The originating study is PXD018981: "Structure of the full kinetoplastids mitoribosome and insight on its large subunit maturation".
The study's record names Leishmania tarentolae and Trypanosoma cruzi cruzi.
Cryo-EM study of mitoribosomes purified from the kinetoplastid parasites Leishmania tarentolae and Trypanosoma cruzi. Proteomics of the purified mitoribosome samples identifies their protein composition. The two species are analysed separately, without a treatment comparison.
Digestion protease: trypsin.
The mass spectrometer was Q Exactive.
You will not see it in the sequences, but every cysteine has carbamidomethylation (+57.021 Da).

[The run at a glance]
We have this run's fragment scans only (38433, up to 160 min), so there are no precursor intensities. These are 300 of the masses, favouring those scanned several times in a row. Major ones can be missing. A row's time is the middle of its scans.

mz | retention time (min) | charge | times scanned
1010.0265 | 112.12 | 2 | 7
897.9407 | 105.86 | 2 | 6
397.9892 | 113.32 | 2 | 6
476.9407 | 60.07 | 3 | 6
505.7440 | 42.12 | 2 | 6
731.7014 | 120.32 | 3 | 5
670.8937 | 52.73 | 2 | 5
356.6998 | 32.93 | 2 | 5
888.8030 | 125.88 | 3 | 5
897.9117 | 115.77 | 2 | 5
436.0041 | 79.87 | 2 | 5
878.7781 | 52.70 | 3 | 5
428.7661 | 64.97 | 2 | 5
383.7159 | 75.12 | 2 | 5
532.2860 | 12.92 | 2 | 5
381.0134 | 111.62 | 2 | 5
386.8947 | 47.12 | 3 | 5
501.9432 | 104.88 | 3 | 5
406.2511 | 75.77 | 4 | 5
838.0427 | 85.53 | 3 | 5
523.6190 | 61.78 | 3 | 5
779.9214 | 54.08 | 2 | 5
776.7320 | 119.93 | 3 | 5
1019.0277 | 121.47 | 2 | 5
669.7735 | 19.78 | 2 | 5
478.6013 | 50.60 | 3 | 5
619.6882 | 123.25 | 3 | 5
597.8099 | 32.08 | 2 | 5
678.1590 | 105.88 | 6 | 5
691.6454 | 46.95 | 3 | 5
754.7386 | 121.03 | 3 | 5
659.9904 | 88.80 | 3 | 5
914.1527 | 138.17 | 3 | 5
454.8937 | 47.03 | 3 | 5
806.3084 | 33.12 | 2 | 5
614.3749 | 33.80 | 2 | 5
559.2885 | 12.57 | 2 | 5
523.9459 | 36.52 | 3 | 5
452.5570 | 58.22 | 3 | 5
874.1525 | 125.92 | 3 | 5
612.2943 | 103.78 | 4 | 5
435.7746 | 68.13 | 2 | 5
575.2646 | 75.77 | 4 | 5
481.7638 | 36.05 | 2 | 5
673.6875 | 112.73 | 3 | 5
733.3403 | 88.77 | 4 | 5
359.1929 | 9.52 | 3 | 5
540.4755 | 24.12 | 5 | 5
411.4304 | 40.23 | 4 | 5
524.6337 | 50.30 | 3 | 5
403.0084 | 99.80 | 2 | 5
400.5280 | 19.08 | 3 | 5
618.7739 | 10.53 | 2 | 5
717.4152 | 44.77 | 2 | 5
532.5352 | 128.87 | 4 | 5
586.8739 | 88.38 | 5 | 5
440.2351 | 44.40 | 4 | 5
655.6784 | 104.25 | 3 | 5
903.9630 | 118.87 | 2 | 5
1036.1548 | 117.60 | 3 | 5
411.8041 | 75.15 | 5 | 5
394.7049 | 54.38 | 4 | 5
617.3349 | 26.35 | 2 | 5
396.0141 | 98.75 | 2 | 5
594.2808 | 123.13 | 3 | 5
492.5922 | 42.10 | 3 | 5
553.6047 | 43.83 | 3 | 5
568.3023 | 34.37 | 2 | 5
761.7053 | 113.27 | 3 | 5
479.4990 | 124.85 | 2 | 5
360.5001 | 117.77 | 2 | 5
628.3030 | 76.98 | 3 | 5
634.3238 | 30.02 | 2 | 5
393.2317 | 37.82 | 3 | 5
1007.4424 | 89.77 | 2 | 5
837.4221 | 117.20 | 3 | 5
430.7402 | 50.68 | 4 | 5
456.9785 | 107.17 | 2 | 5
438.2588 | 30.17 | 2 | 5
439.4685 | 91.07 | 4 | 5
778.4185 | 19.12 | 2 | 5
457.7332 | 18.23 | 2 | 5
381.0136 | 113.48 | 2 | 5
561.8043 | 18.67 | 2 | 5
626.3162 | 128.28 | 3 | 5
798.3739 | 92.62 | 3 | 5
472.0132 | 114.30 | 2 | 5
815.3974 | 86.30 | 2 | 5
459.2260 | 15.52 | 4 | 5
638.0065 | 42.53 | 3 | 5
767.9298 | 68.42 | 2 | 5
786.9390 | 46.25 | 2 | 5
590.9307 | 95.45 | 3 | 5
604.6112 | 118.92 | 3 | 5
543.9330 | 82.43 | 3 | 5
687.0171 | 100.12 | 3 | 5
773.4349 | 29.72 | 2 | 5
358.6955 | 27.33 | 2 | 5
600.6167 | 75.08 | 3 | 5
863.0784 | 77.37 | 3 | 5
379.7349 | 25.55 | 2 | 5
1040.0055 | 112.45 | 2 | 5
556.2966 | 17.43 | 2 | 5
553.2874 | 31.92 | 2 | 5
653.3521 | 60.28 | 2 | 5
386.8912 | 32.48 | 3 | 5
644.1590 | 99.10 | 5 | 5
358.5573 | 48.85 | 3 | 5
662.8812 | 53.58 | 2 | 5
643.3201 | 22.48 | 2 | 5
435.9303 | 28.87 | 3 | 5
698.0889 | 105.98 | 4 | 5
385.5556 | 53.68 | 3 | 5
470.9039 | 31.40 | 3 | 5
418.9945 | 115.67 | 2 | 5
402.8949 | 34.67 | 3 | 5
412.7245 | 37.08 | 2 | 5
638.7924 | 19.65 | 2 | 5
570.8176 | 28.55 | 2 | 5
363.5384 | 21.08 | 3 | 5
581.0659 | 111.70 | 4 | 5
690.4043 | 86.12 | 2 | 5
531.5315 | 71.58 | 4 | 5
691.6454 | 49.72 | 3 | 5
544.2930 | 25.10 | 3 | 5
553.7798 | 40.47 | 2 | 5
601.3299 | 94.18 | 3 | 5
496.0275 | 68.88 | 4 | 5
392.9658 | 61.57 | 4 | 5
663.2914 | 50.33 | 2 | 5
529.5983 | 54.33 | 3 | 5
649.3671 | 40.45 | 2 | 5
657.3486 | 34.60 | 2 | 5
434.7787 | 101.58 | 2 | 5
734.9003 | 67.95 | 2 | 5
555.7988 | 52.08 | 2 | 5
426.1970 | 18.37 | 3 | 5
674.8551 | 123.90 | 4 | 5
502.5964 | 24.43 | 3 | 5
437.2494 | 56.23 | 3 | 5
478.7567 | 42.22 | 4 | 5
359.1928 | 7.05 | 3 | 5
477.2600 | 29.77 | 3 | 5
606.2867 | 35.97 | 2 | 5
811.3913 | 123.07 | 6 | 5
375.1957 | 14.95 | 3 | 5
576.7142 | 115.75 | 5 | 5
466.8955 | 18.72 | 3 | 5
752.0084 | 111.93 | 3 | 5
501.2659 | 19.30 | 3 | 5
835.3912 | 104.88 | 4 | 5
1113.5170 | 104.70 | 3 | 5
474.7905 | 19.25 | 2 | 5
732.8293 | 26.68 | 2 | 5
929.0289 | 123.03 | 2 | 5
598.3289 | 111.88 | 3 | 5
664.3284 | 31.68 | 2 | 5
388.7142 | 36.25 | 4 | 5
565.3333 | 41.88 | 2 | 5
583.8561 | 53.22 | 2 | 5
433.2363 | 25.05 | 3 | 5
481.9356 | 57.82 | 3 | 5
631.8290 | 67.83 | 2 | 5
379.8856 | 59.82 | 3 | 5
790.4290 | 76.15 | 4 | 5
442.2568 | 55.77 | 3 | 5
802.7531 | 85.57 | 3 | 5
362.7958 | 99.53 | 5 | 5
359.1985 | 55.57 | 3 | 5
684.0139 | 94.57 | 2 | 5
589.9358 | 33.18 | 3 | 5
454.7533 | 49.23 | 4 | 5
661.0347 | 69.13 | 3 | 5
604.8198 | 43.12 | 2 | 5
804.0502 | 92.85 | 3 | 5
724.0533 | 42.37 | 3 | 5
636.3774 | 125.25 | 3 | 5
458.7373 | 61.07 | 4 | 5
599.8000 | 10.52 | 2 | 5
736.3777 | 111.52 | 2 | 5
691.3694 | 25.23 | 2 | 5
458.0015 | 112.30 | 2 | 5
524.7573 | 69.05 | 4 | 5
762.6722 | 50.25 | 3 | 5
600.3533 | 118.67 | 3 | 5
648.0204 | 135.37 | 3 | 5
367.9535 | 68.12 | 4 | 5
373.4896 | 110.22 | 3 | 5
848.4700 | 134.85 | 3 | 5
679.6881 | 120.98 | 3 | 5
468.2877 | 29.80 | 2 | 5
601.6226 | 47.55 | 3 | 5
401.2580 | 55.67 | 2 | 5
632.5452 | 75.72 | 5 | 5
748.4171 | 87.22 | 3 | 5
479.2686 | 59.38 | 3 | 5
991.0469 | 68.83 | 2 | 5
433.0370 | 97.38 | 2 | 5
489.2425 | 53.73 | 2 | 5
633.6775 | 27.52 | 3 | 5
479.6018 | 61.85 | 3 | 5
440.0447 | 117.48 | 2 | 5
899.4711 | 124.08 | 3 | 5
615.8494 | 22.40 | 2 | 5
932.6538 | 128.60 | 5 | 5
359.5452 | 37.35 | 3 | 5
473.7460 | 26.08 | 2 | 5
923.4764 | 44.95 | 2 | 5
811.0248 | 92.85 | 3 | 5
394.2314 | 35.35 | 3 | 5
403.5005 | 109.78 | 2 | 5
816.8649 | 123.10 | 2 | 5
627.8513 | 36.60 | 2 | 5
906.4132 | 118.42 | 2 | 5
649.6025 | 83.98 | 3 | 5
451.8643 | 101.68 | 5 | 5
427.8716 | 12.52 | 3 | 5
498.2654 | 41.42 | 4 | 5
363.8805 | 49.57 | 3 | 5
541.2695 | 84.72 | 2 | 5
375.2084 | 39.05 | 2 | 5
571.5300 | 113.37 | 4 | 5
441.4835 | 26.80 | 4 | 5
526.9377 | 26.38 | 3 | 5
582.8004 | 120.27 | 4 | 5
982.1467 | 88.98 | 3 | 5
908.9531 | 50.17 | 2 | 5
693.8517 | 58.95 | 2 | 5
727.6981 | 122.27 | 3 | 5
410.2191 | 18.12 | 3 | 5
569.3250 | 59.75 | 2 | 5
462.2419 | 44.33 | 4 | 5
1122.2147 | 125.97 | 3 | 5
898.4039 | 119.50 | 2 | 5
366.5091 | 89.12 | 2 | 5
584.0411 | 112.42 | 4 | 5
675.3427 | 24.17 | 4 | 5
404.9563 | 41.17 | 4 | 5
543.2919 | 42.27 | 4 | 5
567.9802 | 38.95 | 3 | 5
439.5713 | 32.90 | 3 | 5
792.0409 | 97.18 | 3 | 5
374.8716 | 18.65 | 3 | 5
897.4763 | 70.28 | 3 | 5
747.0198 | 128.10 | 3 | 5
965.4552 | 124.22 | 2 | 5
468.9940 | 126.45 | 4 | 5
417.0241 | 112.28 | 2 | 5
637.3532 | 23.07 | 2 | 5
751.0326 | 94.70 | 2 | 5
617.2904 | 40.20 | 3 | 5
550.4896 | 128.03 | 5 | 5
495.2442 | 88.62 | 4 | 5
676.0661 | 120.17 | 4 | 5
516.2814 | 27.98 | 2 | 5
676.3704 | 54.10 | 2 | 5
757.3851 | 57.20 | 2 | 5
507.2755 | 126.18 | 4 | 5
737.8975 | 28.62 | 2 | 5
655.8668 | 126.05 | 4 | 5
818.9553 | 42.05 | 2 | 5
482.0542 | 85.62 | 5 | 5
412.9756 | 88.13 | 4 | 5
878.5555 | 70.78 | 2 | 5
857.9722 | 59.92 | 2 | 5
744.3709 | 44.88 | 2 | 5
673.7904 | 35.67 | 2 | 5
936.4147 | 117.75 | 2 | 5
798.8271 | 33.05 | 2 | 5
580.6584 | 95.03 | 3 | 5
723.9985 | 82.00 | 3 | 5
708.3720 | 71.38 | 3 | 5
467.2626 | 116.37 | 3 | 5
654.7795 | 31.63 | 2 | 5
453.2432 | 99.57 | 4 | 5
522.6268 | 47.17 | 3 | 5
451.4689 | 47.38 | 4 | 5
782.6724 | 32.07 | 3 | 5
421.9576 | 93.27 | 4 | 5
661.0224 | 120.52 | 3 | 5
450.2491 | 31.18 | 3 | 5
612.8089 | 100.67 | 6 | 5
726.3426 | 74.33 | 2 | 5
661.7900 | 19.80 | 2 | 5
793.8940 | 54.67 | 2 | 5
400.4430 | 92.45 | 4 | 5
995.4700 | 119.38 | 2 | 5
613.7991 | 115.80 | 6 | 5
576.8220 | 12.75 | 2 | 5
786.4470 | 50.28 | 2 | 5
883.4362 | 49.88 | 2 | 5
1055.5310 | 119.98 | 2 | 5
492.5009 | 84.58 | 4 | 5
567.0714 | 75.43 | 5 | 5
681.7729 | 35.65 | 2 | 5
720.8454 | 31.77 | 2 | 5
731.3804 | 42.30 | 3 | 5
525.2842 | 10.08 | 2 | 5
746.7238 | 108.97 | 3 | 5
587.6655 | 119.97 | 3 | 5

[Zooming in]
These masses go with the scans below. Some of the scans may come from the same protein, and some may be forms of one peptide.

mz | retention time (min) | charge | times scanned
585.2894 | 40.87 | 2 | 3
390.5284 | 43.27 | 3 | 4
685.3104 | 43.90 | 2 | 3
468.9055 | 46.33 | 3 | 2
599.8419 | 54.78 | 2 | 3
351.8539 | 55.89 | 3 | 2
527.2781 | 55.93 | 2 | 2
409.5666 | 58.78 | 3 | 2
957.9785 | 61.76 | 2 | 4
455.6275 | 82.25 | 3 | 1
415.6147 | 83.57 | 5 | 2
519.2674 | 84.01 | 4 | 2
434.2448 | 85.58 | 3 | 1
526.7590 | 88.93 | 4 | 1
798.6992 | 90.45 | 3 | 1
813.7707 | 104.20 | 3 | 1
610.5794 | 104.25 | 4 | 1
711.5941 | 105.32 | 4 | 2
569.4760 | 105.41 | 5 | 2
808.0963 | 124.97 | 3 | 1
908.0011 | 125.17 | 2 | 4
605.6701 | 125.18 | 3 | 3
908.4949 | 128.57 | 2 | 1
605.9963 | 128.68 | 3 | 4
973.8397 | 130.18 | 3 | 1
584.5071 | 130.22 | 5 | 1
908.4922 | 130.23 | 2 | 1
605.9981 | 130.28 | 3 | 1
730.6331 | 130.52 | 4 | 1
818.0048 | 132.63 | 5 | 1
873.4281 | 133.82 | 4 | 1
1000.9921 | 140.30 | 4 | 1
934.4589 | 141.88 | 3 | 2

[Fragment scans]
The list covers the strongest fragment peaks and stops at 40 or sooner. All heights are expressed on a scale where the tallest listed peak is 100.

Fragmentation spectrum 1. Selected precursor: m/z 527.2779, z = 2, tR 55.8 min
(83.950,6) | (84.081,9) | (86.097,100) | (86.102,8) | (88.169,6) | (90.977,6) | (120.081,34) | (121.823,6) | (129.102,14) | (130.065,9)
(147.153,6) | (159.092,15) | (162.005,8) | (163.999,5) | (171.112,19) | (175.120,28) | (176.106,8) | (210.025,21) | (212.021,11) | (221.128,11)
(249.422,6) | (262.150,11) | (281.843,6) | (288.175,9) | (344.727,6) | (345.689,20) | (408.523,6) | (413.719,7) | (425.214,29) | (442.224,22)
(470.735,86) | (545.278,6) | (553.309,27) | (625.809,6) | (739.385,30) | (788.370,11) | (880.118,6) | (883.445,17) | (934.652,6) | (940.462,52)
Marked peaks: 86.097 [immonium L/I], 470.735 [y8++], 940.462 [y8], 739.385 [y5], 425.214 [y3], 175.120 [y1], 553.309 [y4], 442.224 [y7++], 171.112 [b2], 883.445 [y7], 159.092 [immonium W], 262.150 [y2], 84.081 [immonium K-NH3]
Peptide: IGGSWKYSR 99%
Protein: Large ribosomal subunit protein uL15/eL18 domain-containing protein (ECC02_000732, A0A7J6YHD7, Trypanosoma cruzi)

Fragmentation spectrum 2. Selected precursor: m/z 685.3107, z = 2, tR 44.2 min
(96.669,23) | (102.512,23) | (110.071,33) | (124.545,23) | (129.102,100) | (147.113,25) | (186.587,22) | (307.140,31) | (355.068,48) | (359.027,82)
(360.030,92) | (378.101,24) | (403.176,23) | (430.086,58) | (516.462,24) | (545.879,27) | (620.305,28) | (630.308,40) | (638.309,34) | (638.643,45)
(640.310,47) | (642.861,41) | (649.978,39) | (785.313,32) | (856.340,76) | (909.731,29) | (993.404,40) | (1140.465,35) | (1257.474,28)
Marked peaks: 129.102 [y1-H2O], 856.340 [y7], 993.404 [y8], 1140.465 [y9], 110.071 [immonium H], 785.313 [y6], 307.140 [y2], 147.113 [y1]
Peptide: TKFHAGCNFCK 99%
Protein: Treble clef zinc finger domain-containing protein (LtaPh_1803400, A0A640KEX0, Leishmania tarentolae)

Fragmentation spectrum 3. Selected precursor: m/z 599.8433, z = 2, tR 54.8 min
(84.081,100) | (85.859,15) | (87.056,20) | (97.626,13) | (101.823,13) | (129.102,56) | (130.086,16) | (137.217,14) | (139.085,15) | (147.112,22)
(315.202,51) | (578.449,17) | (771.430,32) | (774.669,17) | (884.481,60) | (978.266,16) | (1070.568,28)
Marked peaks: 84.081 [immonium K-NH3], 884.481 [b9], 129.102 [y1-H2O], 315.202 [y3], 771.430 [y8], 147.112 [y1], 87.056 [immonium N], 130.086 [y1-NH3]
Peptide: KGLEGLATNPAK 90%
Protein: Large ribosomal subunit protein uL15/eL18 domain-containing protein (ECC02_000732, A0A7J6YHD7, Trypanosoma cruzi)

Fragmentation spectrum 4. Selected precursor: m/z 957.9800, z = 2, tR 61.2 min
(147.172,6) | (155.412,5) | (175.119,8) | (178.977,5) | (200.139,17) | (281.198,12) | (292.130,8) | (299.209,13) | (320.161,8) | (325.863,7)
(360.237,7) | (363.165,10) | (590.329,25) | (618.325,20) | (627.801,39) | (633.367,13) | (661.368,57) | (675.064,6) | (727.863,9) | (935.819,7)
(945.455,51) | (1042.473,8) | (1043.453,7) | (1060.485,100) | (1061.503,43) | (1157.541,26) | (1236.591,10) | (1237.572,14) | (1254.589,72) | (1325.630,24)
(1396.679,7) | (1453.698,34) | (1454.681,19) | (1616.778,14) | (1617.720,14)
Marked peaks: none
Peptide: no peptide assigned

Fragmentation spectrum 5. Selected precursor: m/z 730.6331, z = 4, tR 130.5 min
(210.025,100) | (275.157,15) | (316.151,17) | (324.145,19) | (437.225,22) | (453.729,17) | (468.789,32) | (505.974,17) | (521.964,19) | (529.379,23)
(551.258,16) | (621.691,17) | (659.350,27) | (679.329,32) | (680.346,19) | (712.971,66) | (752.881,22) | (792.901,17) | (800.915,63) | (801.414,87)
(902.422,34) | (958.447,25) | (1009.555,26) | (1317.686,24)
Marked peaks: 801.414 [b14++], 800.915 [y13++], 679.329 [b5], 659.350 [y11++], 1317.686 [y11], 529.379 [y4], 437.225 [b3], 324.145 [b2], 792.901 [b14-NH3++]
Peptide: WHLNQPGTGTLLPWHSYNTADLLKR isolated at M+1 90%
Protein: Large ribosomal subunit protein uL15/eL18 domain-containing protein (ECC02_000732, A0A7J6YHD7, Trypanosoma cruzi)

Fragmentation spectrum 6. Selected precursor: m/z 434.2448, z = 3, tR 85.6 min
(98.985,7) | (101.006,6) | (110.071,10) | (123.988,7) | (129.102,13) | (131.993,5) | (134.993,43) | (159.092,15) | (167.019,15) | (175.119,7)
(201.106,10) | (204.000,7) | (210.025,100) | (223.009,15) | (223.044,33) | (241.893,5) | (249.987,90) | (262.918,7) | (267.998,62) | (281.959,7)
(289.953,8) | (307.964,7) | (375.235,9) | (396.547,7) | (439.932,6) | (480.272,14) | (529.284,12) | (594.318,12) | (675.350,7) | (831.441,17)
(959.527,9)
Marked peaks: 831.441 [y7], 159.092 [immonium W], 480.272 [y8++], 594.318 [y10++], 375.235 [y3], 959.527 [y8], 675.350 [y5], 396.547 [y10+++], 175.119 [y1]
Peptide: LPMKGVNWVTR 99%
Protein: Treble clef zinc finger domain-containing protein (LtaPh_1803400, A0A640KEX0, Leishmania tarentolae)

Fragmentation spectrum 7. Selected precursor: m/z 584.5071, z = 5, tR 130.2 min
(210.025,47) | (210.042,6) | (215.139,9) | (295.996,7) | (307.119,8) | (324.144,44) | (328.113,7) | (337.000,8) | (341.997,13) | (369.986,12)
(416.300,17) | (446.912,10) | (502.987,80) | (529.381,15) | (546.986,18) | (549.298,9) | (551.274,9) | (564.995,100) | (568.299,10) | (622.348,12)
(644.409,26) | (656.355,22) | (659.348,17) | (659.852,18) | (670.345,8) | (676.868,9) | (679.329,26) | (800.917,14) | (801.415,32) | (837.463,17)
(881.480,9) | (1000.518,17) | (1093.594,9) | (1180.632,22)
Marked peaks: 324.144 [b2], 801.415 [b14++], 644.409 [y5], 679.329 [b5], 1180.632 [y10], 659.852 [b12++], 416.300 [y3], 659.348 [y11++], 529.381 [y4], 800.917 [y13++], 1093.594 [y9], 551.274 [b4]
Peptide: WHLNQPGTGTLLPWHSYNTADLLKR 90%
Protein: Large ribosomal subunit protein uL15/eL18 domain-containing protein (ECC02_000732, A0A7J6YHD7, Trypanosoma cruzi)

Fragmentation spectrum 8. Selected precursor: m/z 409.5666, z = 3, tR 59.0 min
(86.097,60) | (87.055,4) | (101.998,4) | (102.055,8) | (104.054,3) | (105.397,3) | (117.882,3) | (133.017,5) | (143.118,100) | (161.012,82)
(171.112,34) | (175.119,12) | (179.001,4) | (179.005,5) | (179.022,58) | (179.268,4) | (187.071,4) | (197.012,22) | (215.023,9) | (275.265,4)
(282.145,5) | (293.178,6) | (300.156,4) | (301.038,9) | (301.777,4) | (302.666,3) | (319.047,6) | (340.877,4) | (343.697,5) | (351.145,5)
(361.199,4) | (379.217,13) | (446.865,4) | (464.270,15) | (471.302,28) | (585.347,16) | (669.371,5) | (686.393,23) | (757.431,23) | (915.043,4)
Marked peaks: 143.118 [a2], 86.097 [immonium L/I], 171.112 [b2], 471.302 [y4], 757.431 [y7], 686.393 [y6], 585.347 [y5], 464.270 [y9++], 379.217 [y7++], 175.119 [y1], 102.055 [immonium E], 293.178 [y5++], 343.697 [y6++], 282.145 [b3-H2O], 669.371 [y6-NH3], 187.071 [internal EG], 300.156 [b3], 87.055 [immonium N]
Peptide: GLEGLATNPAKR 99%
Protein: Large ribosomal subunit protein uL15/eL18 domain-containing protein (ECC02_000732, A0A7J6YHD7, Trypanosoma cruzi)

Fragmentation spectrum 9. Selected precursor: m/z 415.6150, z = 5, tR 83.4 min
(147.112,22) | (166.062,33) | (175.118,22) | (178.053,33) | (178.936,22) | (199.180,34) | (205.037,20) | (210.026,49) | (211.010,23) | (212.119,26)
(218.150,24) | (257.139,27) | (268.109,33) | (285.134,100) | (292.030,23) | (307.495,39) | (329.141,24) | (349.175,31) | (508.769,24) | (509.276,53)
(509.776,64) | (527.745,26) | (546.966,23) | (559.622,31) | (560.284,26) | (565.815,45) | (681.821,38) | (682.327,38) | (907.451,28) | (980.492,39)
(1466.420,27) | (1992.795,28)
Marked peaks: 349.175 [y6++], 559.622 [y14+++], 907.451 [y15++], 527.745 [b8++], 560.284 [y5], 218.150 [y2], 147.112 [y1]
Peptide: LFHPCRENIPLHMNPAK 90%
Protein: Large ribosomal subunit protein uL15/eL18 domain-containing protein (ECC02_000732, A0A7J6YHD7, Trypanosoma cruzi)

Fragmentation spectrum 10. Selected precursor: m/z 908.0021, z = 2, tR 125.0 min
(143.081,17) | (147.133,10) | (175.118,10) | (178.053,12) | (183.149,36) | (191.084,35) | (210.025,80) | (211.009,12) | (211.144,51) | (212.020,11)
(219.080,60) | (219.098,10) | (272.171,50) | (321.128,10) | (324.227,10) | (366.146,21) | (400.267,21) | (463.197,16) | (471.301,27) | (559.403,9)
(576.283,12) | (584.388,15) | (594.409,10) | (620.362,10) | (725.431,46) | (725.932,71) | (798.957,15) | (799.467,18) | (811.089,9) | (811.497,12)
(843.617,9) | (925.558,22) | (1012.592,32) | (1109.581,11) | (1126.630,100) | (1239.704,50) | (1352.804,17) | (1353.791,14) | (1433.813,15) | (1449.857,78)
Marked peaks: 1126.630 [y10], 1449.857 [y13], 725.932 [y13++ iso1], 219.080 [b2], 211.144 [internal PL], 272.171 [y2], 1239.704 [y11], 725.431 [y13++], 183.149 [internal PL-CO], 191.084 [a2], 1012.592 [y9], 471.301 [y4], 925.558 [y8], 400.267 [y3], 366.146 [b3], 1352.804 [y12], 463.197 [b4], 584.388 [y5], 798.957 [y14++], 576.283 [b5], 324.227 [internal PLI], 175.118 [y1], 620.362 [y11++]
Peptide: SMFPLINSNNLLAKPR 99%
Protein: Large ribosomal subunit protein uL15/eL18 domain-containing protein (ECC02_000732, A0A7J6YHD7, Trypanosoma cruzi)

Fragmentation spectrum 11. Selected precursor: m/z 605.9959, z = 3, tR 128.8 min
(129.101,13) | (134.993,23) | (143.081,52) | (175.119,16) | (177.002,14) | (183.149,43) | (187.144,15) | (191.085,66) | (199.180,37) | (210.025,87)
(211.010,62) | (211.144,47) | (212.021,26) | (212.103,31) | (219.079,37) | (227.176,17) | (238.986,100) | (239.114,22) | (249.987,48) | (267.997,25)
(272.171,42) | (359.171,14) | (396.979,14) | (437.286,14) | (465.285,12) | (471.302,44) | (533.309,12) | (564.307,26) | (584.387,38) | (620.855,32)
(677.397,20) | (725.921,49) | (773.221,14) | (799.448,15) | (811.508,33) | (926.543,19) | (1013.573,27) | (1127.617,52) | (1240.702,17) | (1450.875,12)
Against scan 10, this peptide measures about 0.98 Da heavier. The peaks in common include scan 10's b2, y1, y2, y4 and y5. Moved by the same mass, divided by the ion's charge: scan 10's y8 to 926.543, y9 to 1013.573, y10 to 1127.617, y11 to 1240.702, y11++ to 620.855.
Marked peaks: 191.085 [a2], 1127.617 [y10], 725.921 [y13++], 211.144 [internal PL], 471.302 [y4], 183.149 [internal PL-CO], 272.171 [y2], 584.387 [y5], 199.180 [internal LI-CO], 219.079 [b2], 811.508 [y7], 620.855 [y11++], 1013.573 [y9], 564.307 [y10++], 677.397 [y12++], 926.543 [y8], 1240.702 [y11], 227.176 [internal LI], 175.119 [y1], 799.448 [y14++], 533.309 [y14+++]
Peptide: SMFPLINSN[Deamidated]NLLAKPR 95% / SMFPLINSNN[Deamidated]LLAKPR 5%
Protein: Large ribosomal subunit protein uL15/eL18 domain-containing protein (ECC02_000732, A0A7J6YHD7, Trypanosoma cruzi)

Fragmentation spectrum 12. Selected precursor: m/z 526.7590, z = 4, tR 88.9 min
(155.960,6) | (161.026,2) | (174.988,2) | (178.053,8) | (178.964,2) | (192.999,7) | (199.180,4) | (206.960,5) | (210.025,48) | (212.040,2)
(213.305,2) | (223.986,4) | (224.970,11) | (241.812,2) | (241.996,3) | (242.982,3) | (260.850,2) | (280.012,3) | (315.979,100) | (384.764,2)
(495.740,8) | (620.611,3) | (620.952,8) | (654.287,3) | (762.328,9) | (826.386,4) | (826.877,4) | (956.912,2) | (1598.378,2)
Marked peaks: 762.328 [y12++], 495.740 [y7++], 826.386 [y13++], 199.180 [a2], 654.287 [y10++]
Peptide: LLEPKTDAMDWTDERQR 90%
Protein: Present in the outer mitochondrial membrane proteome 37 (C3747_26g219, A0A2V2X772, Trypanosoma cruzi)

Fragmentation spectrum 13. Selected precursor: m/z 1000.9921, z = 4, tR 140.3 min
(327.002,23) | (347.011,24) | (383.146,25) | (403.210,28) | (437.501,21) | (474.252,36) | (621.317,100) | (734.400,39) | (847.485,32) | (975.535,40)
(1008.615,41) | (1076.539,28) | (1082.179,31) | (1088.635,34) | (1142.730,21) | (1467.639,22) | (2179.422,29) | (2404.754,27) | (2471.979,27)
Marked peaks: 621.317 [y5], 1008.615 [b10], 975.535 [y8], 734.400 [y6], 474.252 [y4], 1088.635 [y9], 847.485 [y7], 403.210 [y3]
Peptide: IAKVDLPATVTATGGNPAGDDAGGMEDGDDVLQLLFAMPR isolated at M+2 40% / IAKVDLPATVTATGGN[Deamidated]PAGDDAGGMEDGDDVLQLLFAMPR isolated at M+1 20%
Protein: Present in the outer mitochondrial membrane proteome 37 (C3747_26g219, A0A2V2X772, Trypanosoma cruzi), if the peptide is right

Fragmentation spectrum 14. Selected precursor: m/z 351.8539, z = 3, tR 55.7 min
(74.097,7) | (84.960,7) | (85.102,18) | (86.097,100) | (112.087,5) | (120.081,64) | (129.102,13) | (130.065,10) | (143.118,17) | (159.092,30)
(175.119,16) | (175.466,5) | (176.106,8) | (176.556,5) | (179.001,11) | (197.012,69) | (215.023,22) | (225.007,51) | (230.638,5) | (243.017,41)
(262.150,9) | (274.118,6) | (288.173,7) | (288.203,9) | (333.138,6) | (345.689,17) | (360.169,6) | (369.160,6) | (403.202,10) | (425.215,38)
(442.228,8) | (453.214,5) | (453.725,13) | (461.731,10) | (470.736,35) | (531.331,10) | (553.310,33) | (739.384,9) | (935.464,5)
The same neutral mass as scan 1, at another charge and at about the same time. The peaks in common include scan 1's y1, y2, y3, y4, y5, y7++ and y8++.
Marked peaks: 86.097 [immonium L/I], 425.215 [y3], 470.736 [y8++], 553.310 [y4], 159.092 [immonium W], 143.118 [a2], 175.119 [y1], 461.731 [y8-H2O++], 262.150 [y2], 739.384 [y5], 442.228 [y7++], 274.118 [internal SW], 112.087 [immonium R-NH3]
Peptide: IGGSWKYSR 99%
Protein: Large ribosomal subunit protein uL15/eL18 domain-containing protein (ECC02_000732, A0A7J6YHD7, Trypanosoma cruzi)

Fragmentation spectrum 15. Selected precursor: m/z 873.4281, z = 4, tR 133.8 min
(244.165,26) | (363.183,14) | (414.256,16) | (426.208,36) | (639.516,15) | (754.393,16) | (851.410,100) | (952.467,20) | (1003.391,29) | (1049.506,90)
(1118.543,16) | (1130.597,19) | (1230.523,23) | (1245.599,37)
Marked peaks: 851.410 [y7], 1049.506 [y9], 426.208 [y7++], 1003.391 [b7], 1230.523 [b9], 952.467 [y8], 1130.597 [y20++], 363.183 [y3]
Peptide: WSHWDQYLNPQITQSVKDLTPTPEYVGMR isolated at M+1 60%
Protein: Large ribosomal subunit protein uL15/eL18 domain-containing protein (ECC02_000732, A0A7J6YHD7, Trypanosoma cruzi), if the peptide is right

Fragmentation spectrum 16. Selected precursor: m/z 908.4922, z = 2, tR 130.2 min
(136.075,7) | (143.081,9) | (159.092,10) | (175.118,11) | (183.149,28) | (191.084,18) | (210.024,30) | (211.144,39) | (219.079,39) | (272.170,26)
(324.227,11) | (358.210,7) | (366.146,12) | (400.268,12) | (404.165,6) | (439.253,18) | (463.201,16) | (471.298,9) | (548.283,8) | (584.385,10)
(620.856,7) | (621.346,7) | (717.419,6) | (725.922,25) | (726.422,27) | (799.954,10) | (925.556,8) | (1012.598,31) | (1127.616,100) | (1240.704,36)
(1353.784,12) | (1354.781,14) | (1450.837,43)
The same neutral mass as scan 11, at another charge. A modification may sit on another residue here, which would move the fragments between the two sites. Recurring here: scan 11's y1, y2, y4, y5, y10, y11, y11++ and y13++.
Marked peaks: 1127.616 [y10], 1450.837 [y13], 211.144 [internal PL], 219.079 [b2], 1240.704 [y11], 1012.598 [y9], 183.149 [internal PL-CO], 726.422 [y13++ iso1], 272.170 [y2], 725.922 [y13++], 191.084 [a2], 439.253 [internal PLIN[Deamidated]], 463.201 [b4], 1354.781 [y12 iso1], 400.268 [y3], 366.146 [b3], 1353.784 [y12], 324.227 [internal PLI], 175.118 [y1], 584.385 [y5], 471.298 [y4], 925.556 [y8], 620.856 [y11++], 358.210 [internal FPL], 717.419 [y13-NH3++]
Peptide: SMFPLIN[Deamidated]SNNLLAKPR 99%
Protein: Large ribosomal subunit protein uL15/eL18 domain-containing protein (ECC02_000732, A0A7J6YHD7, Trypanosoma cruzi)

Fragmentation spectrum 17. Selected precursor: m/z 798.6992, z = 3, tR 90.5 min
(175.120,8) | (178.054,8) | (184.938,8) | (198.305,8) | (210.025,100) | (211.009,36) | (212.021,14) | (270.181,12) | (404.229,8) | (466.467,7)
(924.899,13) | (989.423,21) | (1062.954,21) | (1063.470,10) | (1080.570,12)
Marked peaks: 1062.954 [y19++], 989.423 [y18++], 924.899 [y17++], 270.181 [b3], 404.229 [y3], 175.120 [y1]
Peptide: GVLFEENSVEDDRDAAAGDTQR 60%
Protein: Present in the outer mitochondrial membrane proteome 37 (C3747_26g219, A0A2V2X772, Trypanosoma cruzi), if the peptide is right

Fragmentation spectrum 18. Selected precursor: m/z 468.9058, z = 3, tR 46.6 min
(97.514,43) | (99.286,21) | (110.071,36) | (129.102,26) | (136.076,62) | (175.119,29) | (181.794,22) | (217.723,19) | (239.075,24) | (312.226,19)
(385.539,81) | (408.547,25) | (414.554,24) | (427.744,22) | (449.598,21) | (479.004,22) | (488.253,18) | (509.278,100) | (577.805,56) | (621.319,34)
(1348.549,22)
Marked peaks: 509.278 [y8++], 385.539 [y9+++], 136.076 [immonium Y], 577.805 [y9++], 110.071 [immonium H], 621.319 [y10++], 175.119 [y1], 427.744 [y7++]
Peptide: YSHYVRPPTER 99%
Protein: Large ribosomal subunit protein uL15/eL18 domain-containing protein (ECC02_000732, A0A7J6YHD7, Trypanosoma cruzi)

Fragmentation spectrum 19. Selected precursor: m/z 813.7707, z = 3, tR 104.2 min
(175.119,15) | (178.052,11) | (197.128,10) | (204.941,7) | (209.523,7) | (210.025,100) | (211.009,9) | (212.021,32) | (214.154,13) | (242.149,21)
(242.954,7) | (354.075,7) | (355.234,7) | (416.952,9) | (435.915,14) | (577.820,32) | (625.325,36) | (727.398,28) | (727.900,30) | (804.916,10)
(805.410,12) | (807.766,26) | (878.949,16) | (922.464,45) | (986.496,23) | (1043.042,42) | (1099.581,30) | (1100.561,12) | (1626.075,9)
Marked peaks: 922.464 [y17++], 1043.042 [y19++], 577.820 [y10-NH3++], 1099.581 [y20++], 807.766 [precursor-H2O+++], 986.496 [y18++], 242.149 [b2], 878.949 [y16++], 175.119 [y1], 214.154 [a2], 355.234 [b3]
Peptide: QLILQSEGEAQAEVNRAEGLKR 90%
Protein: Band 7 domain-containing protein (ECC02_007263, A0A7J6XZ76, Trypanosoma cruzi)

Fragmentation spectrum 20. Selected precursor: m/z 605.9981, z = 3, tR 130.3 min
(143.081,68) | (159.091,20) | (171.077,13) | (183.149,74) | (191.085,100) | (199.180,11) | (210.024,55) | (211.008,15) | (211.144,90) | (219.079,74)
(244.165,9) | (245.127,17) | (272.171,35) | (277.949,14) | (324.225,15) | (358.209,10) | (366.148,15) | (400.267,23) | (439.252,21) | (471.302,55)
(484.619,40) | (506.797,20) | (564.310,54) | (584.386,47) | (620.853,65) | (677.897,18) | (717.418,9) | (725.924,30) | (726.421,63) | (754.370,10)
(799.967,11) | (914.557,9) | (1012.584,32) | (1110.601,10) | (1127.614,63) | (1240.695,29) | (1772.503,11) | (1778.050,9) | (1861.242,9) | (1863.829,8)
The same neutral mass as scan 16, in a different charge state and at about the same time. Shared peaks include scan 16's y3, y4, y5, y9, y10, y11, y11++ and y13++.
Marked peaks: 191.085 [a2], 211.144 [internal PL], 219.079 [b2], 183.149 [internal PL-CO], 620.853 [y11++], 1127.614 [y10], 471.302 [y4], 564.310 [y10++], 584.386 [y5], 272.171 [y2], 1012.584 [y9], 725.924 [y13++], 1240.695 [y11], 400.267 [y3], 439.252 [internal PLIN[Deamidated]], 506.797 [y9++], 245.127 [internal FP], 324.225 [internal PLI], 366.148 [b3], 358.209 [internal FPL]
Peptide: SMFPLIN[Deamidated]SNNLLAKPR 99%
Protein: Large ribosomal subunit protein uL15/eL18 domain-containing protein (ECC02_000732, A0A7J6YHD7, Trypanosoma cruzi)

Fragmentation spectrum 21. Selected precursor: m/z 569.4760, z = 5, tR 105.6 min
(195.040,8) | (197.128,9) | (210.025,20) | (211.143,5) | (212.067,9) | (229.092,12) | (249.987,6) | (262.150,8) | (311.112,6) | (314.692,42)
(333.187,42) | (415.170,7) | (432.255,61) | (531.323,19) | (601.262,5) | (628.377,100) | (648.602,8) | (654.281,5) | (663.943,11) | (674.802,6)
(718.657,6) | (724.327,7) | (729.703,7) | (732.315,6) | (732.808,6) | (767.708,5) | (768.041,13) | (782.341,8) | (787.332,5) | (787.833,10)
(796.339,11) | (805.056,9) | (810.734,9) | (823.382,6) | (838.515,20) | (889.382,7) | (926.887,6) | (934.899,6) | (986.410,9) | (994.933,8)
Marked peaks: 628.377 [y6], 432.255 [y4], 314.692 [y6++], 333.187 [y3], 838.515 [y8], 531.323 [y5], 768.041 [y20+++ iso1], 229.092 [b2], 212.067 [b2-NH3], 197.128 [internal PV], 262.150 [y2], 415.170 [b3], 934.899 [b15++], 211.143 [internal PL], 767.708 [y20+++]
Peptide: NNWQDFSGRKEFDEDHPLPVVASR 90%
Protein: Large ribosomal subunit protein uL15/eL18 domain-containing protein (ECC02_000732, A0A7J6YHD7, Trypanosoma cruzi)

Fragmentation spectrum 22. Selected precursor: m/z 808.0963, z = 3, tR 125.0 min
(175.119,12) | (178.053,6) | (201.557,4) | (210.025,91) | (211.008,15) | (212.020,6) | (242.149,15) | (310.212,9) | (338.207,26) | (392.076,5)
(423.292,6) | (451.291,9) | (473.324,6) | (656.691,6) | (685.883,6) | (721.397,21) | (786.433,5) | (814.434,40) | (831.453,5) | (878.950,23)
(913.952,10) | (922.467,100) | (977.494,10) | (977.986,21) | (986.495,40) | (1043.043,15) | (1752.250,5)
Compared with scan 19, the neutral mass is about 17.02 Da lighter. Shared peaks include scan 19's y1, y16++, y17++, y18++ and y19++. Shifted by that mass: scan 19's b3 to 338.207.
Marked peaks: 922.467 [y17++], 986.495 [y18++], 814.434 [y15++], 338.207 [b3], 878.950 [y16++], 977.986 [y18-NH3++], 721.397 [y13++], 1043.043 [y19++], 242.149 [internal LQ], 175.119 [y1], 977.494 [y18-H2O++], 913.952 [y17-NH3++], 310.212 [a3], 451.291 [b4], 473.324 [y4], 685.883 [y12++]
Peptide: [Gln->pyro-Glu]-QLILQSEGEAQAEVNRAEGLKR 90%
Protein: Band 7 domain-containing protein (ECC02_007263, A0A7J6XZ76, Trypanosoma cruzi)

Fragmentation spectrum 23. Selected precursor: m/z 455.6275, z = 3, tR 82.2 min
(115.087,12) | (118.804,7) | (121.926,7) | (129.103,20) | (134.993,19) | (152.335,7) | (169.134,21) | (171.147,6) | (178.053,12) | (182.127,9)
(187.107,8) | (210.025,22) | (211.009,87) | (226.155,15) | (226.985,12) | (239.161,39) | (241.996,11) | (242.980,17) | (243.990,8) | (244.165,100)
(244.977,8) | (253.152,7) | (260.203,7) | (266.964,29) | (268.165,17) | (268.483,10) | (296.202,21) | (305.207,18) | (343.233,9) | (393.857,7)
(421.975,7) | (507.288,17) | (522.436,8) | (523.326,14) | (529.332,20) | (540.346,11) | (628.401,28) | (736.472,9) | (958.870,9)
Marked peaks: none
Peptide: no reliable match

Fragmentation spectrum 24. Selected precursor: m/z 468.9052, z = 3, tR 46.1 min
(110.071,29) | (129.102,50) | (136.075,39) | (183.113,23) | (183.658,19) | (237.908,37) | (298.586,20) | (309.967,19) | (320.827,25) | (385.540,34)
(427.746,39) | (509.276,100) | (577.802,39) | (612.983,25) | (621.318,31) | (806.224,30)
The same precursor as scan 18 and at about the same time. Recurring here: that scan's y7++, y8++, y9++, y9+++ and y10++.
Marked peaks: 509.276 [y8++], 577.802 [y9++], 136.075 [immonium Y], 427.746 [y7++], 385.540 [y9+++], 621.318 [y10++], 110.071 [immonium H]
Peptide: YSHYVRPPTER 90%
Protein: Large ribosomal subunit protein uL15/eL18 domain-containing protein (ECC02_000732, A0A7J6YHD7, Trypanosoma cruzi)

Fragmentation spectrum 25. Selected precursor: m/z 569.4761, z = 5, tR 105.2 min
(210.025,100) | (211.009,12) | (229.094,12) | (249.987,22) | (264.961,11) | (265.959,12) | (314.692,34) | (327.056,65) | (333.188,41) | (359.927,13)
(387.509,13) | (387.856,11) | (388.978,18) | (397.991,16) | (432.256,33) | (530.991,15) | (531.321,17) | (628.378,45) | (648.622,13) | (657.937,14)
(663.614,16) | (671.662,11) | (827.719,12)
The same precursor as scan 21 and at about the same time. The peaks in common include that scan's b2, y3, y4, y5, y6 and y6++.
Marked peaks: 628.378 [y6], 333.188 [y3], 314.692 [y6++], 432.256 [y4], 531.321 [y5], 229.094 [b2]
Peptide: NNWQDFSGRKEFDEDHPLPVVASR 60%
Protein: Large ribosomal subunit protein uL15/eL18 domain-containing protein (ECC02_000732, A0A7J6YHD7, Trypanosoma cruzi), if the peptide is right

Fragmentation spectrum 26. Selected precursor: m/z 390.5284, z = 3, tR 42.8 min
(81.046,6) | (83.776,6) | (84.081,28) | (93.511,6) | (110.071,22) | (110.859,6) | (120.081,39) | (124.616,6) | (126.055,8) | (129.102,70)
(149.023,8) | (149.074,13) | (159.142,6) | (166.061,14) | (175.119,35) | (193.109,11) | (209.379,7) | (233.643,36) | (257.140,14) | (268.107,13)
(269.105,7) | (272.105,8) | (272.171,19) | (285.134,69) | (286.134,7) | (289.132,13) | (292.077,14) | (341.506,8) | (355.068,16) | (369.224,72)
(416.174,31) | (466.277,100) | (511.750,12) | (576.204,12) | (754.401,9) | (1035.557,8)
Marked peaks: 466.277 [y4], 369.224 [y3], 285.134 [b2], 120.081 [immonium F], 233.643 [y4++], 175.119 [y1], 416.174 [b3], 84.081 [immonium K-NH3], 110.071 [immonium H], 272.171 [y2], 257.140 [a2], 292.077 [internal MC], 289.132 [internal CK], 576.204 [b4], 511.750 [y8++], 754.401 [y6], 341.506 [y8+++], 269.105 [internal HM]
Peptide: FHMCKPPPR 99%
Protein: Uncharacterized protein (LtaPh_2211700, A0A640KGL0, Leishmania tarentolae)

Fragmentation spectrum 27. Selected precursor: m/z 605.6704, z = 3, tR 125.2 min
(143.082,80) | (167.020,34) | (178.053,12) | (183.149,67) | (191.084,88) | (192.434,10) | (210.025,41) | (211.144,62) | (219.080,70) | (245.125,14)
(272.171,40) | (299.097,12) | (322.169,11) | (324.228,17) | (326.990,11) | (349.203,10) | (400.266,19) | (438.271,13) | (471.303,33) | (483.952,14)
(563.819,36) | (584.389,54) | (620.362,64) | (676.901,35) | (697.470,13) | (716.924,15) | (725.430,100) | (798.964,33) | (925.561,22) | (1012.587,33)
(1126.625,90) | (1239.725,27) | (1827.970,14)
The same neutral mass as scan 10, in a different charge state and at about the same time. The peaks in common include that scan's y5, y8, y9, y10, y11, y11++, y13++ and y14++.
Marked peaks: 725.430 [y13++], 1126.625 [y10], 191.084 [a2], 219.080 [b2], 183.149 [internal PL-CO], 620.362 [y11++], 211.144 [internal PL], 584.389 [y5], 272.171 [y2], 563.819 [y10++], 676.901 [y12++], 798.964 [y14++], 1012.587 [y9], 471.303 [y4], 1239.725 [y11], 925.561 [y8], 400.266 [y3], 324.228 [internal PLI], 483.952 [y13+++], 697.470 [y6], 438.271 [internal PLIN]
Peptide: SMFPLINSNNLLAKPR 99%
Protein: Large ribosomal subunit protein uL15/eL18 domain-containing protein (ECC02_000732, A0A7J6YHD7, Trypanosoma cruzi)

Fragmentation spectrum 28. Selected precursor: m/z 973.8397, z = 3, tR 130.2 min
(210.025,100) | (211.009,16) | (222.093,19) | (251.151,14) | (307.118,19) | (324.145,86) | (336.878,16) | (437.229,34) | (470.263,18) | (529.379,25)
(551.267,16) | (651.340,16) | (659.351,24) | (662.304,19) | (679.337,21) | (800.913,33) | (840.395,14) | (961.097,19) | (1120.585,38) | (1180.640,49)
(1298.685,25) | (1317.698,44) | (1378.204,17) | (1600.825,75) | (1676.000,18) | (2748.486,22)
Marked peaks: 324.145 [b2], 1600.825 [y13], 1180.640 [y10], 1317.698 [y11], 1120.585 [y20++], 437.229 [b3], 800.913 [y13++], 529.379 [y4], 659.351 [y11++], 679.337 [b5], 662.304 [b5-NH3], 651.340 [b12-NH3++], 551.267 [b4], 251.151 [internal HL]
Peptide: WHLNQPGTGTLLPWHSYNTADLLKR isolated at M+1 90%
Protein: Large ribosomal subunit protein uL15/eL18 domain-containing protein (ECC02_000732, A0A7J6YHD7, Trypanosoma cruzi)

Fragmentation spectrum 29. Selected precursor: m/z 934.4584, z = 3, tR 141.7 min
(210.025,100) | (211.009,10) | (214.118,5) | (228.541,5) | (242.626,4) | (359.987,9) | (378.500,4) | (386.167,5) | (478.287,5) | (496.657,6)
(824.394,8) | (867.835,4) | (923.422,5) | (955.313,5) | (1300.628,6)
Marked peaks: 824.394 [y8], 1300.628 [b13], 386.167 [b4], 214.118 [b2]
Peptide: NVGDPAEFSAQALSIFNTINNAYTGGK isolated at M+2 50% / NVGDPAEFSAQALSIFN[Deamidated]TINNAYTGGK isolated at M+1 5%
Protein: Band 7 domain-containing protein (ECC02_007263, A0A7J6XZ76, Trypanosoma cruzi), if the peptide is right

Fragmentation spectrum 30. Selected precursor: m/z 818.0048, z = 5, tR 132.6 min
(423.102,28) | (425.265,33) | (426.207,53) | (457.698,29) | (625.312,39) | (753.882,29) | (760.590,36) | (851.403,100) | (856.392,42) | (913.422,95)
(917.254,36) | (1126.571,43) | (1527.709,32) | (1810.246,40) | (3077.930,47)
Marked peaks: 851.403 [y7], 913.422 [b14++], 426.207 [y7++], 856.392 [b13++], 625.312 [y5], 753.882 [y13++]
Peptide: TTQHKWSHWDQYLNPQITQSVKDLTPTPEYVGMR isolated at M+1 55%
Protein: Large ribosomal subunit protein uL15/eL18 domain-containing protein (ECC02_000732, A0A7J6YHD7, Trypanosoma cruzi), if the peptide is right

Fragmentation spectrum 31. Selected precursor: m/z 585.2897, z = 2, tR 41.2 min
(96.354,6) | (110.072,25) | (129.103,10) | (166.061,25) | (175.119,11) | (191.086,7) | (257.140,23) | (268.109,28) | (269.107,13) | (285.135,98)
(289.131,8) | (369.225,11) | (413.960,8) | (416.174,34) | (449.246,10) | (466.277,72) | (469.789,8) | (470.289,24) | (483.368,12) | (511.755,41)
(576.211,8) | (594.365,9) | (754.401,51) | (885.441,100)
The same neutral mass as scan 26, in a different charge state, but 2 min earlier. Shared peaks include that scan's b2, b3, b4, y1, y3, y4, y6 and y8++.
Marked peaks: 885.441 [y7], 285.135 [b2], 466.277 [y4], 754.401 [y6], 511.755 [y8++], 416.174 [b3], 110.072 [immonium H], 257.140 [a2], 269.107 [internal HM], 175.119 [y1], 369.225 [y3], 449.246 [y4-NH3], 594.365 [y5], 289.131 [internal CK], 576.211 [b4]
Peptide: FHMCKPPPR 99%
Protein: Uncharacterized protein (LtaPh_2211700, A0A640KGL0, Leishmania tarentolae)

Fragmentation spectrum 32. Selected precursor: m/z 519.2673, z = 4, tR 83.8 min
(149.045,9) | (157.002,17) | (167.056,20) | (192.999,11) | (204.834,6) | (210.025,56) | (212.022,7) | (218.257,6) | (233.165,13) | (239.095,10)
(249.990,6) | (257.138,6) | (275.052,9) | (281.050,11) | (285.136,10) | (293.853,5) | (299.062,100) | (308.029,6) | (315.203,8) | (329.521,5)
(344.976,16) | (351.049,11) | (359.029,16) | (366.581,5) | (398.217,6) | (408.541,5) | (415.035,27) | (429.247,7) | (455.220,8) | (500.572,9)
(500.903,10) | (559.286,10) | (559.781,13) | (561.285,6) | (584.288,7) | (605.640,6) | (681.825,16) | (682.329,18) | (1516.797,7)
Marked peaks: 233.165 [a2], 559.286 [y10-NH3++], 315.203 [y3], 429.247 [y4], 584.288 [b9++], 398.217 [b3]
Peptide: LFHPCRENIPLHMNPAK 90%
Protein: Large ribosomal subunit protein uL15/eL18 domain-containing protein (ECC02_000732, A0A7J6YHD7, Trypanosoma cruzi)

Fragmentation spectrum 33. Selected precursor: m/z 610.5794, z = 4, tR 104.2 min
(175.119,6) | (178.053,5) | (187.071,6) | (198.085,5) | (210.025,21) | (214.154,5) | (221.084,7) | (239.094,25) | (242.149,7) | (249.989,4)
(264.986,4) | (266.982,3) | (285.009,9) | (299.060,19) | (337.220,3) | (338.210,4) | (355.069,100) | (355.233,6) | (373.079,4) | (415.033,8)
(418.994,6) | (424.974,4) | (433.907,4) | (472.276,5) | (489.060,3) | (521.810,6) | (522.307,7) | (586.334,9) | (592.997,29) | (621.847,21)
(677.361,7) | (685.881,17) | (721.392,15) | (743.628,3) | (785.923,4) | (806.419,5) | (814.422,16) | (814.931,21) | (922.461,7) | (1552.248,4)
The same neutral mass as scan 19, at another charge and at about the same time. Shared peaks include that scan's b2, b3, y1 and y17++.
Marked peaks: 621.847 [y11++], 685.881 [y12++], 814.422 [y15++], 721.392 [y13++], 586.334 [y10++], 922.461 [y17++], 522.307 [y9++ iso1], 242.149 [b2], 677.361 [y12-NH3++], 355.233 [b3], 521.810 [y9++], 175.119 [y1], 214.154 [a2], 472.276 [y8++], 338.210 [b3-NH3], 785.923 [y14++], 337.220 [b3-H2O]
Peptide: QLILQSEGEAQAEVNRAEGLKR 99%
Protein: Band 7 domain-containing protein (ECC02_007263, A0A7J6XZ76, Trypanosoma cruzi)

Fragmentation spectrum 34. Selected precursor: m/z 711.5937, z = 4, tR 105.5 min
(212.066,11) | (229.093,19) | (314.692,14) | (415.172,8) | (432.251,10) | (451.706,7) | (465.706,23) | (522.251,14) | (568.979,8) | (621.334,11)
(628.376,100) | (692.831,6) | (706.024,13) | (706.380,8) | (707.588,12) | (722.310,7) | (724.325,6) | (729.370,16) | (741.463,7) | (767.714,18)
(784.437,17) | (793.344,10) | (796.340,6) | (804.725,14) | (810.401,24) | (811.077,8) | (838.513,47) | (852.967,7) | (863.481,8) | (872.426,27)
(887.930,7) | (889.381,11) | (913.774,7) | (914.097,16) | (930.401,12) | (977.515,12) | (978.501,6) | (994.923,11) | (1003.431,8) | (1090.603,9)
The same neutral mass as scan 21, in a different charge state and at about the same time. The peaks in common include scan 21's b2, b3, y4, y6, y6++, y8 and y20+++.
Marked peaks: 628.376 [y6], 838.513 [y8], 872.426 [y22+++], 810.401 [y21+++], 229.093 [b2], 767.714 [y20+++], 729.370 [y19+++], 314.692 [y6++], 212.066 [b2-NH3], 994.923 [b16-NH3++], 432.251 [y4], 1090.603 [y10], 415.172 [b3], 1003.431 [b16++], 741.463 [y7]
Peptide: NNWQDFSGRKEFDEDHPLPVVASR 90%
Protein: Large ribosomal subunit protein uL15/eL18 domain-containing protein (ECC02_000732, A0A7J6YHD7, Trypanosoma cruzi)

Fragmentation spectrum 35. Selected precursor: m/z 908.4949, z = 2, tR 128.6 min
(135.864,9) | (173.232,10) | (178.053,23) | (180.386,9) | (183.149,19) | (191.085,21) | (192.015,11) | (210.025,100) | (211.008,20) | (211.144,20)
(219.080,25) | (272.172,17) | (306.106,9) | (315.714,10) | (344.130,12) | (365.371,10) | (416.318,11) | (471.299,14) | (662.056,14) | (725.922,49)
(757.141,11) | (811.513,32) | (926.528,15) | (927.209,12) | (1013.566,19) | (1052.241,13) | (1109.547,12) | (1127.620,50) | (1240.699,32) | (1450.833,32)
Same neutral mass as scan 20, at another charge, but 2 min earlier. A modification may sit on another residue here, which would move the fragments between the two sites. The peaks in common include that scan's b2, y2, y4, y10, y11 and y13++.
Marked peaks: 1127.620 [y10], 725.922 [y13++], 1450.833 [y13], 811.513 [y7], 1240.699 [y11], 219.080 [b2], 191.085 [a2], 211.144 [internal PL], 1013.566 [y9], 183.149 [internal PL-CO], 272.172 [y2], 471.299 [y4]
Peptide: SMFPLINSN[Deamidated]NLLAKPR 98%
Protein: Large ribosomal subunit protein uL15/eL18 domain-containing protein (ECC02_000732, A0A7J6YHD7, Trypanosoma cruzi)

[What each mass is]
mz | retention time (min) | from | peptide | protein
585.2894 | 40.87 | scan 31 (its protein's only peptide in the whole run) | FHMCKPPPR | Uncharacterized protein (A0A640KGL0) (rests on one peptide)
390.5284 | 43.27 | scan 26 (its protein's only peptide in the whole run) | FHMCKPPPR | Uncharacterized protein (A0A640KGL0) (rests on one peptide)
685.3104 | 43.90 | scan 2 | TKFHAGCNFCK | Treble clef zinc finger domain-containing protein (A0A640KEX0)
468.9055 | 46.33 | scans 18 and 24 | YSHYVRPPTER | Large ribosomal subunit protein uL15/eL18 domain-containing protein (A0A7J6YHD7)
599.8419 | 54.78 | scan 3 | KGLEGLATNPAK | Large ribosomal subunit protein uL15/eL18 domain-containing protein (A0A7J6YHD7)
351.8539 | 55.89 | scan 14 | IGGSWKYSR | Large ribosomal subunit protein uL15/eL18 domain-containing protein (A0A7J6YHD7)
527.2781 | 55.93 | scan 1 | IGGSWKYSR | Large ribosomal subunit protein uL15/eL18 domain-containing protein (A0A7J6YHD7)
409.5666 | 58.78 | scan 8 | GLEGLATNPAKR | Large ribosomal subunit protein uL15/eL18 domain-containing protein (A0A7J6YHD7)
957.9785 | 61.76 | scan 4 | unknown | -
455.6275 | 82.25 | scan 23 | unknown | -
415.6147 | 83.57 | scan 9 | LFHPCRENIPLHMNPAK | Large ribosomal subunit protein uL15/eL18 domain-containing protein (A0A7J6YHD7)
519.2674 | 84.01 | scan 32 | LFHPCRENIPLHMNPAK | Large ribosomal subunit protein uL15/eL18 domain-containing protein (A0A7J6YHD7)
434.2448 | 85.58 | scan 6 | LPMKGVNWVTR | Treble clef zinc finger domain-containing protein (A0A640KEX0)
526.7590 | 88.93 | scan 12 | LLEPKTDAMDWTDERQR | Present in the outer mitochondrial membrane proteome 37 (A0A2V2X772)
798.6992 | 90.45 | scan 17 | GVLFEENSVEDDRDAAAGDTQR (uncertain) | Present in the outer mitochondrial membrane proteome 37 (A0A2V2X772), if the peptide is right
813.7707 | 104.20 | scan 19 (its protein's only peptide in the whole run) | QLILQSEGEAQAEVNRAEGLKR | Band 7 domain-containing protein (A0A7J6XZ76) (rests on one peptide)
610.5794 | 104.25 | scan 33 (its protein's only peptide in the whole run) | QLILQSEGEAQAEVNRAEGLKR | Band 7 domain-containing protein (A0A7J6XZ76) (rests on one peptide)
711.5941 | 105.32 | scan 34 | NNWQDFSGRKEFDEDHPLPVVASR | Large ribosomal subunit protein uL15/eL18 domain-containing protein (A0A7J6YHD7)
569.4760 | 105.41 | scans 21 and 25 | NNWQDFSGRKEFDEDHPLPVVASR | Large ribosomal subunit protein uL15/eL18 domain-containing protein (A0A7J6YHD7)
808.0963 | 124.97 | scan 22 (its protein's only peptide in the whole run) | [Gln->pyro-Glu]-QLILQSEGEAQAEVNRAEGLKR | Band 7 domain-containing protein (A0A7J6XZ76) (rests on one peptide)
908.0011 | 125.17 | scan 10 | SMFPLINSNNLLAKPR | Large ribosomal subunit protein uL15/eL18 domain-containing protein (A0A7J6YHD7)
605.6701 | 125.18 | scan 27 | SMFPLINSNNLLAKPR | Large ribosomal subunit protein uL15/eL18 domain-containing protein (A0A7J6YHD7)
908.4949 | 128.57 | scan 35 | SMFPLINSN[Deamidated]NLLAKPR | Large ribosomal subunit protein uL15/eL18 domain-containing protein (A0A7J6YHD7)
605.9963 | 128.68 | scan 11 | SMFPLINSN[Deamidated]NLLAKPR (site uncertain) | Large ribosomal subunit protein uL15/eL18 domain-containing protein (A0A7J6YHD7)
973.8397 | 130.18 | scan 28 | WHLNQPGTGTLLPWHSYNTADLLKR isolated at M+1 | Large ribosomal subunit protein uL15/eL18 domain-containing protein (A0A7J6YHD7)
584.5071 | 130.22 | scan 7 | WHLNQPGTGTLLPWHSYNTADLLKR | Large ribosomal subunit protein uL15/eL18 domain-containing protein (A0A7J6YHD7)
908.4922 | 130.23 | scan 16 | SMFPLIN[Deamidated]SNNLLAKPR | Large ribosomal subunit protein uL15/eL18 domain-containing protein (A0A7J6YHD7)
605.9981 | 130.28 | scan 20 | SMFPLIN[Deamidated]SNNLLAKPR | Large ribosomal subunit protein uL15/eL18 domain-containing protein (A0A7J6YHD7)
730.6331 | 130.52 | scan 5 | WHLNQPGTGTLLPWHSYNTADLLKR isolated at M+1 | Large ribosomal subunit protein uL15/eL18 domain-containing protein (A0A7J6YHD7)
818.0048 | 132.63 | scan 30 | TTQHKWSHWDQYLNPQITQSVKDLTPTPEYVGMR isolated at M+1 (uncertain) | Large ribosomal subunit protein uL15/eL18 domain-containing protein (A0A7J6YHD7), if the peptide is right
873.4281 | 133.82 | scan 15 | WSHWDQYLNPQITQSVKDLTPTPEYVGMR isolated at M+1 (uncertain) | Large ribosomal subunit protein uL15/eL18 domain-containing protein (A0A7J6YHD7), if the peptide is right
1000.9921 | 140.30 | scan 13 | IAKVDLPATVTATGGNPAGDDAGGMEDGDDVLQLLFAMPR isolated at M+2 (only a guess) | Present in the outer mitochondrial membrane proteome 37 (A0A2V2X772), if the peptide is right
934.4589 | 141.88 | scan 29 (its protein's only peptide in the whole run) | NVGDPAEFSAQALSIFNTINNAYTGGK isolated at M+2 (uncertain) | Band 7 domain-containing protein (A0A7J6XZ76), if the peptide is right (rests on one peptide)

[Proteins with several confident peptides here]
- Scans 1, 3, 5, 7, 8, 9, 10, 11, 14, 16, 18, 20, 21, 24, 27, 28, 32, 34 and 35: 8 peptides of Large ribosomal subunit protein uL15/eL18 domain-containing protein (ECC02_000732, A0A7J6YHD7, Trypanosoma cruzi). These scans cover residues 13-69, 120-128, 283-295, 317-327 and 345-369 of its 374 residues. Scans 15, 25 and 30 may belong here too.
- Scans 2 and 6: 2 peptides of Treble clef zinc finger domain-containing protein (LtaPh_1803400, A0A640KEX0, Leishmania tarentolae). These scans cover residues 41-51 and 113-123 of its 259 residues.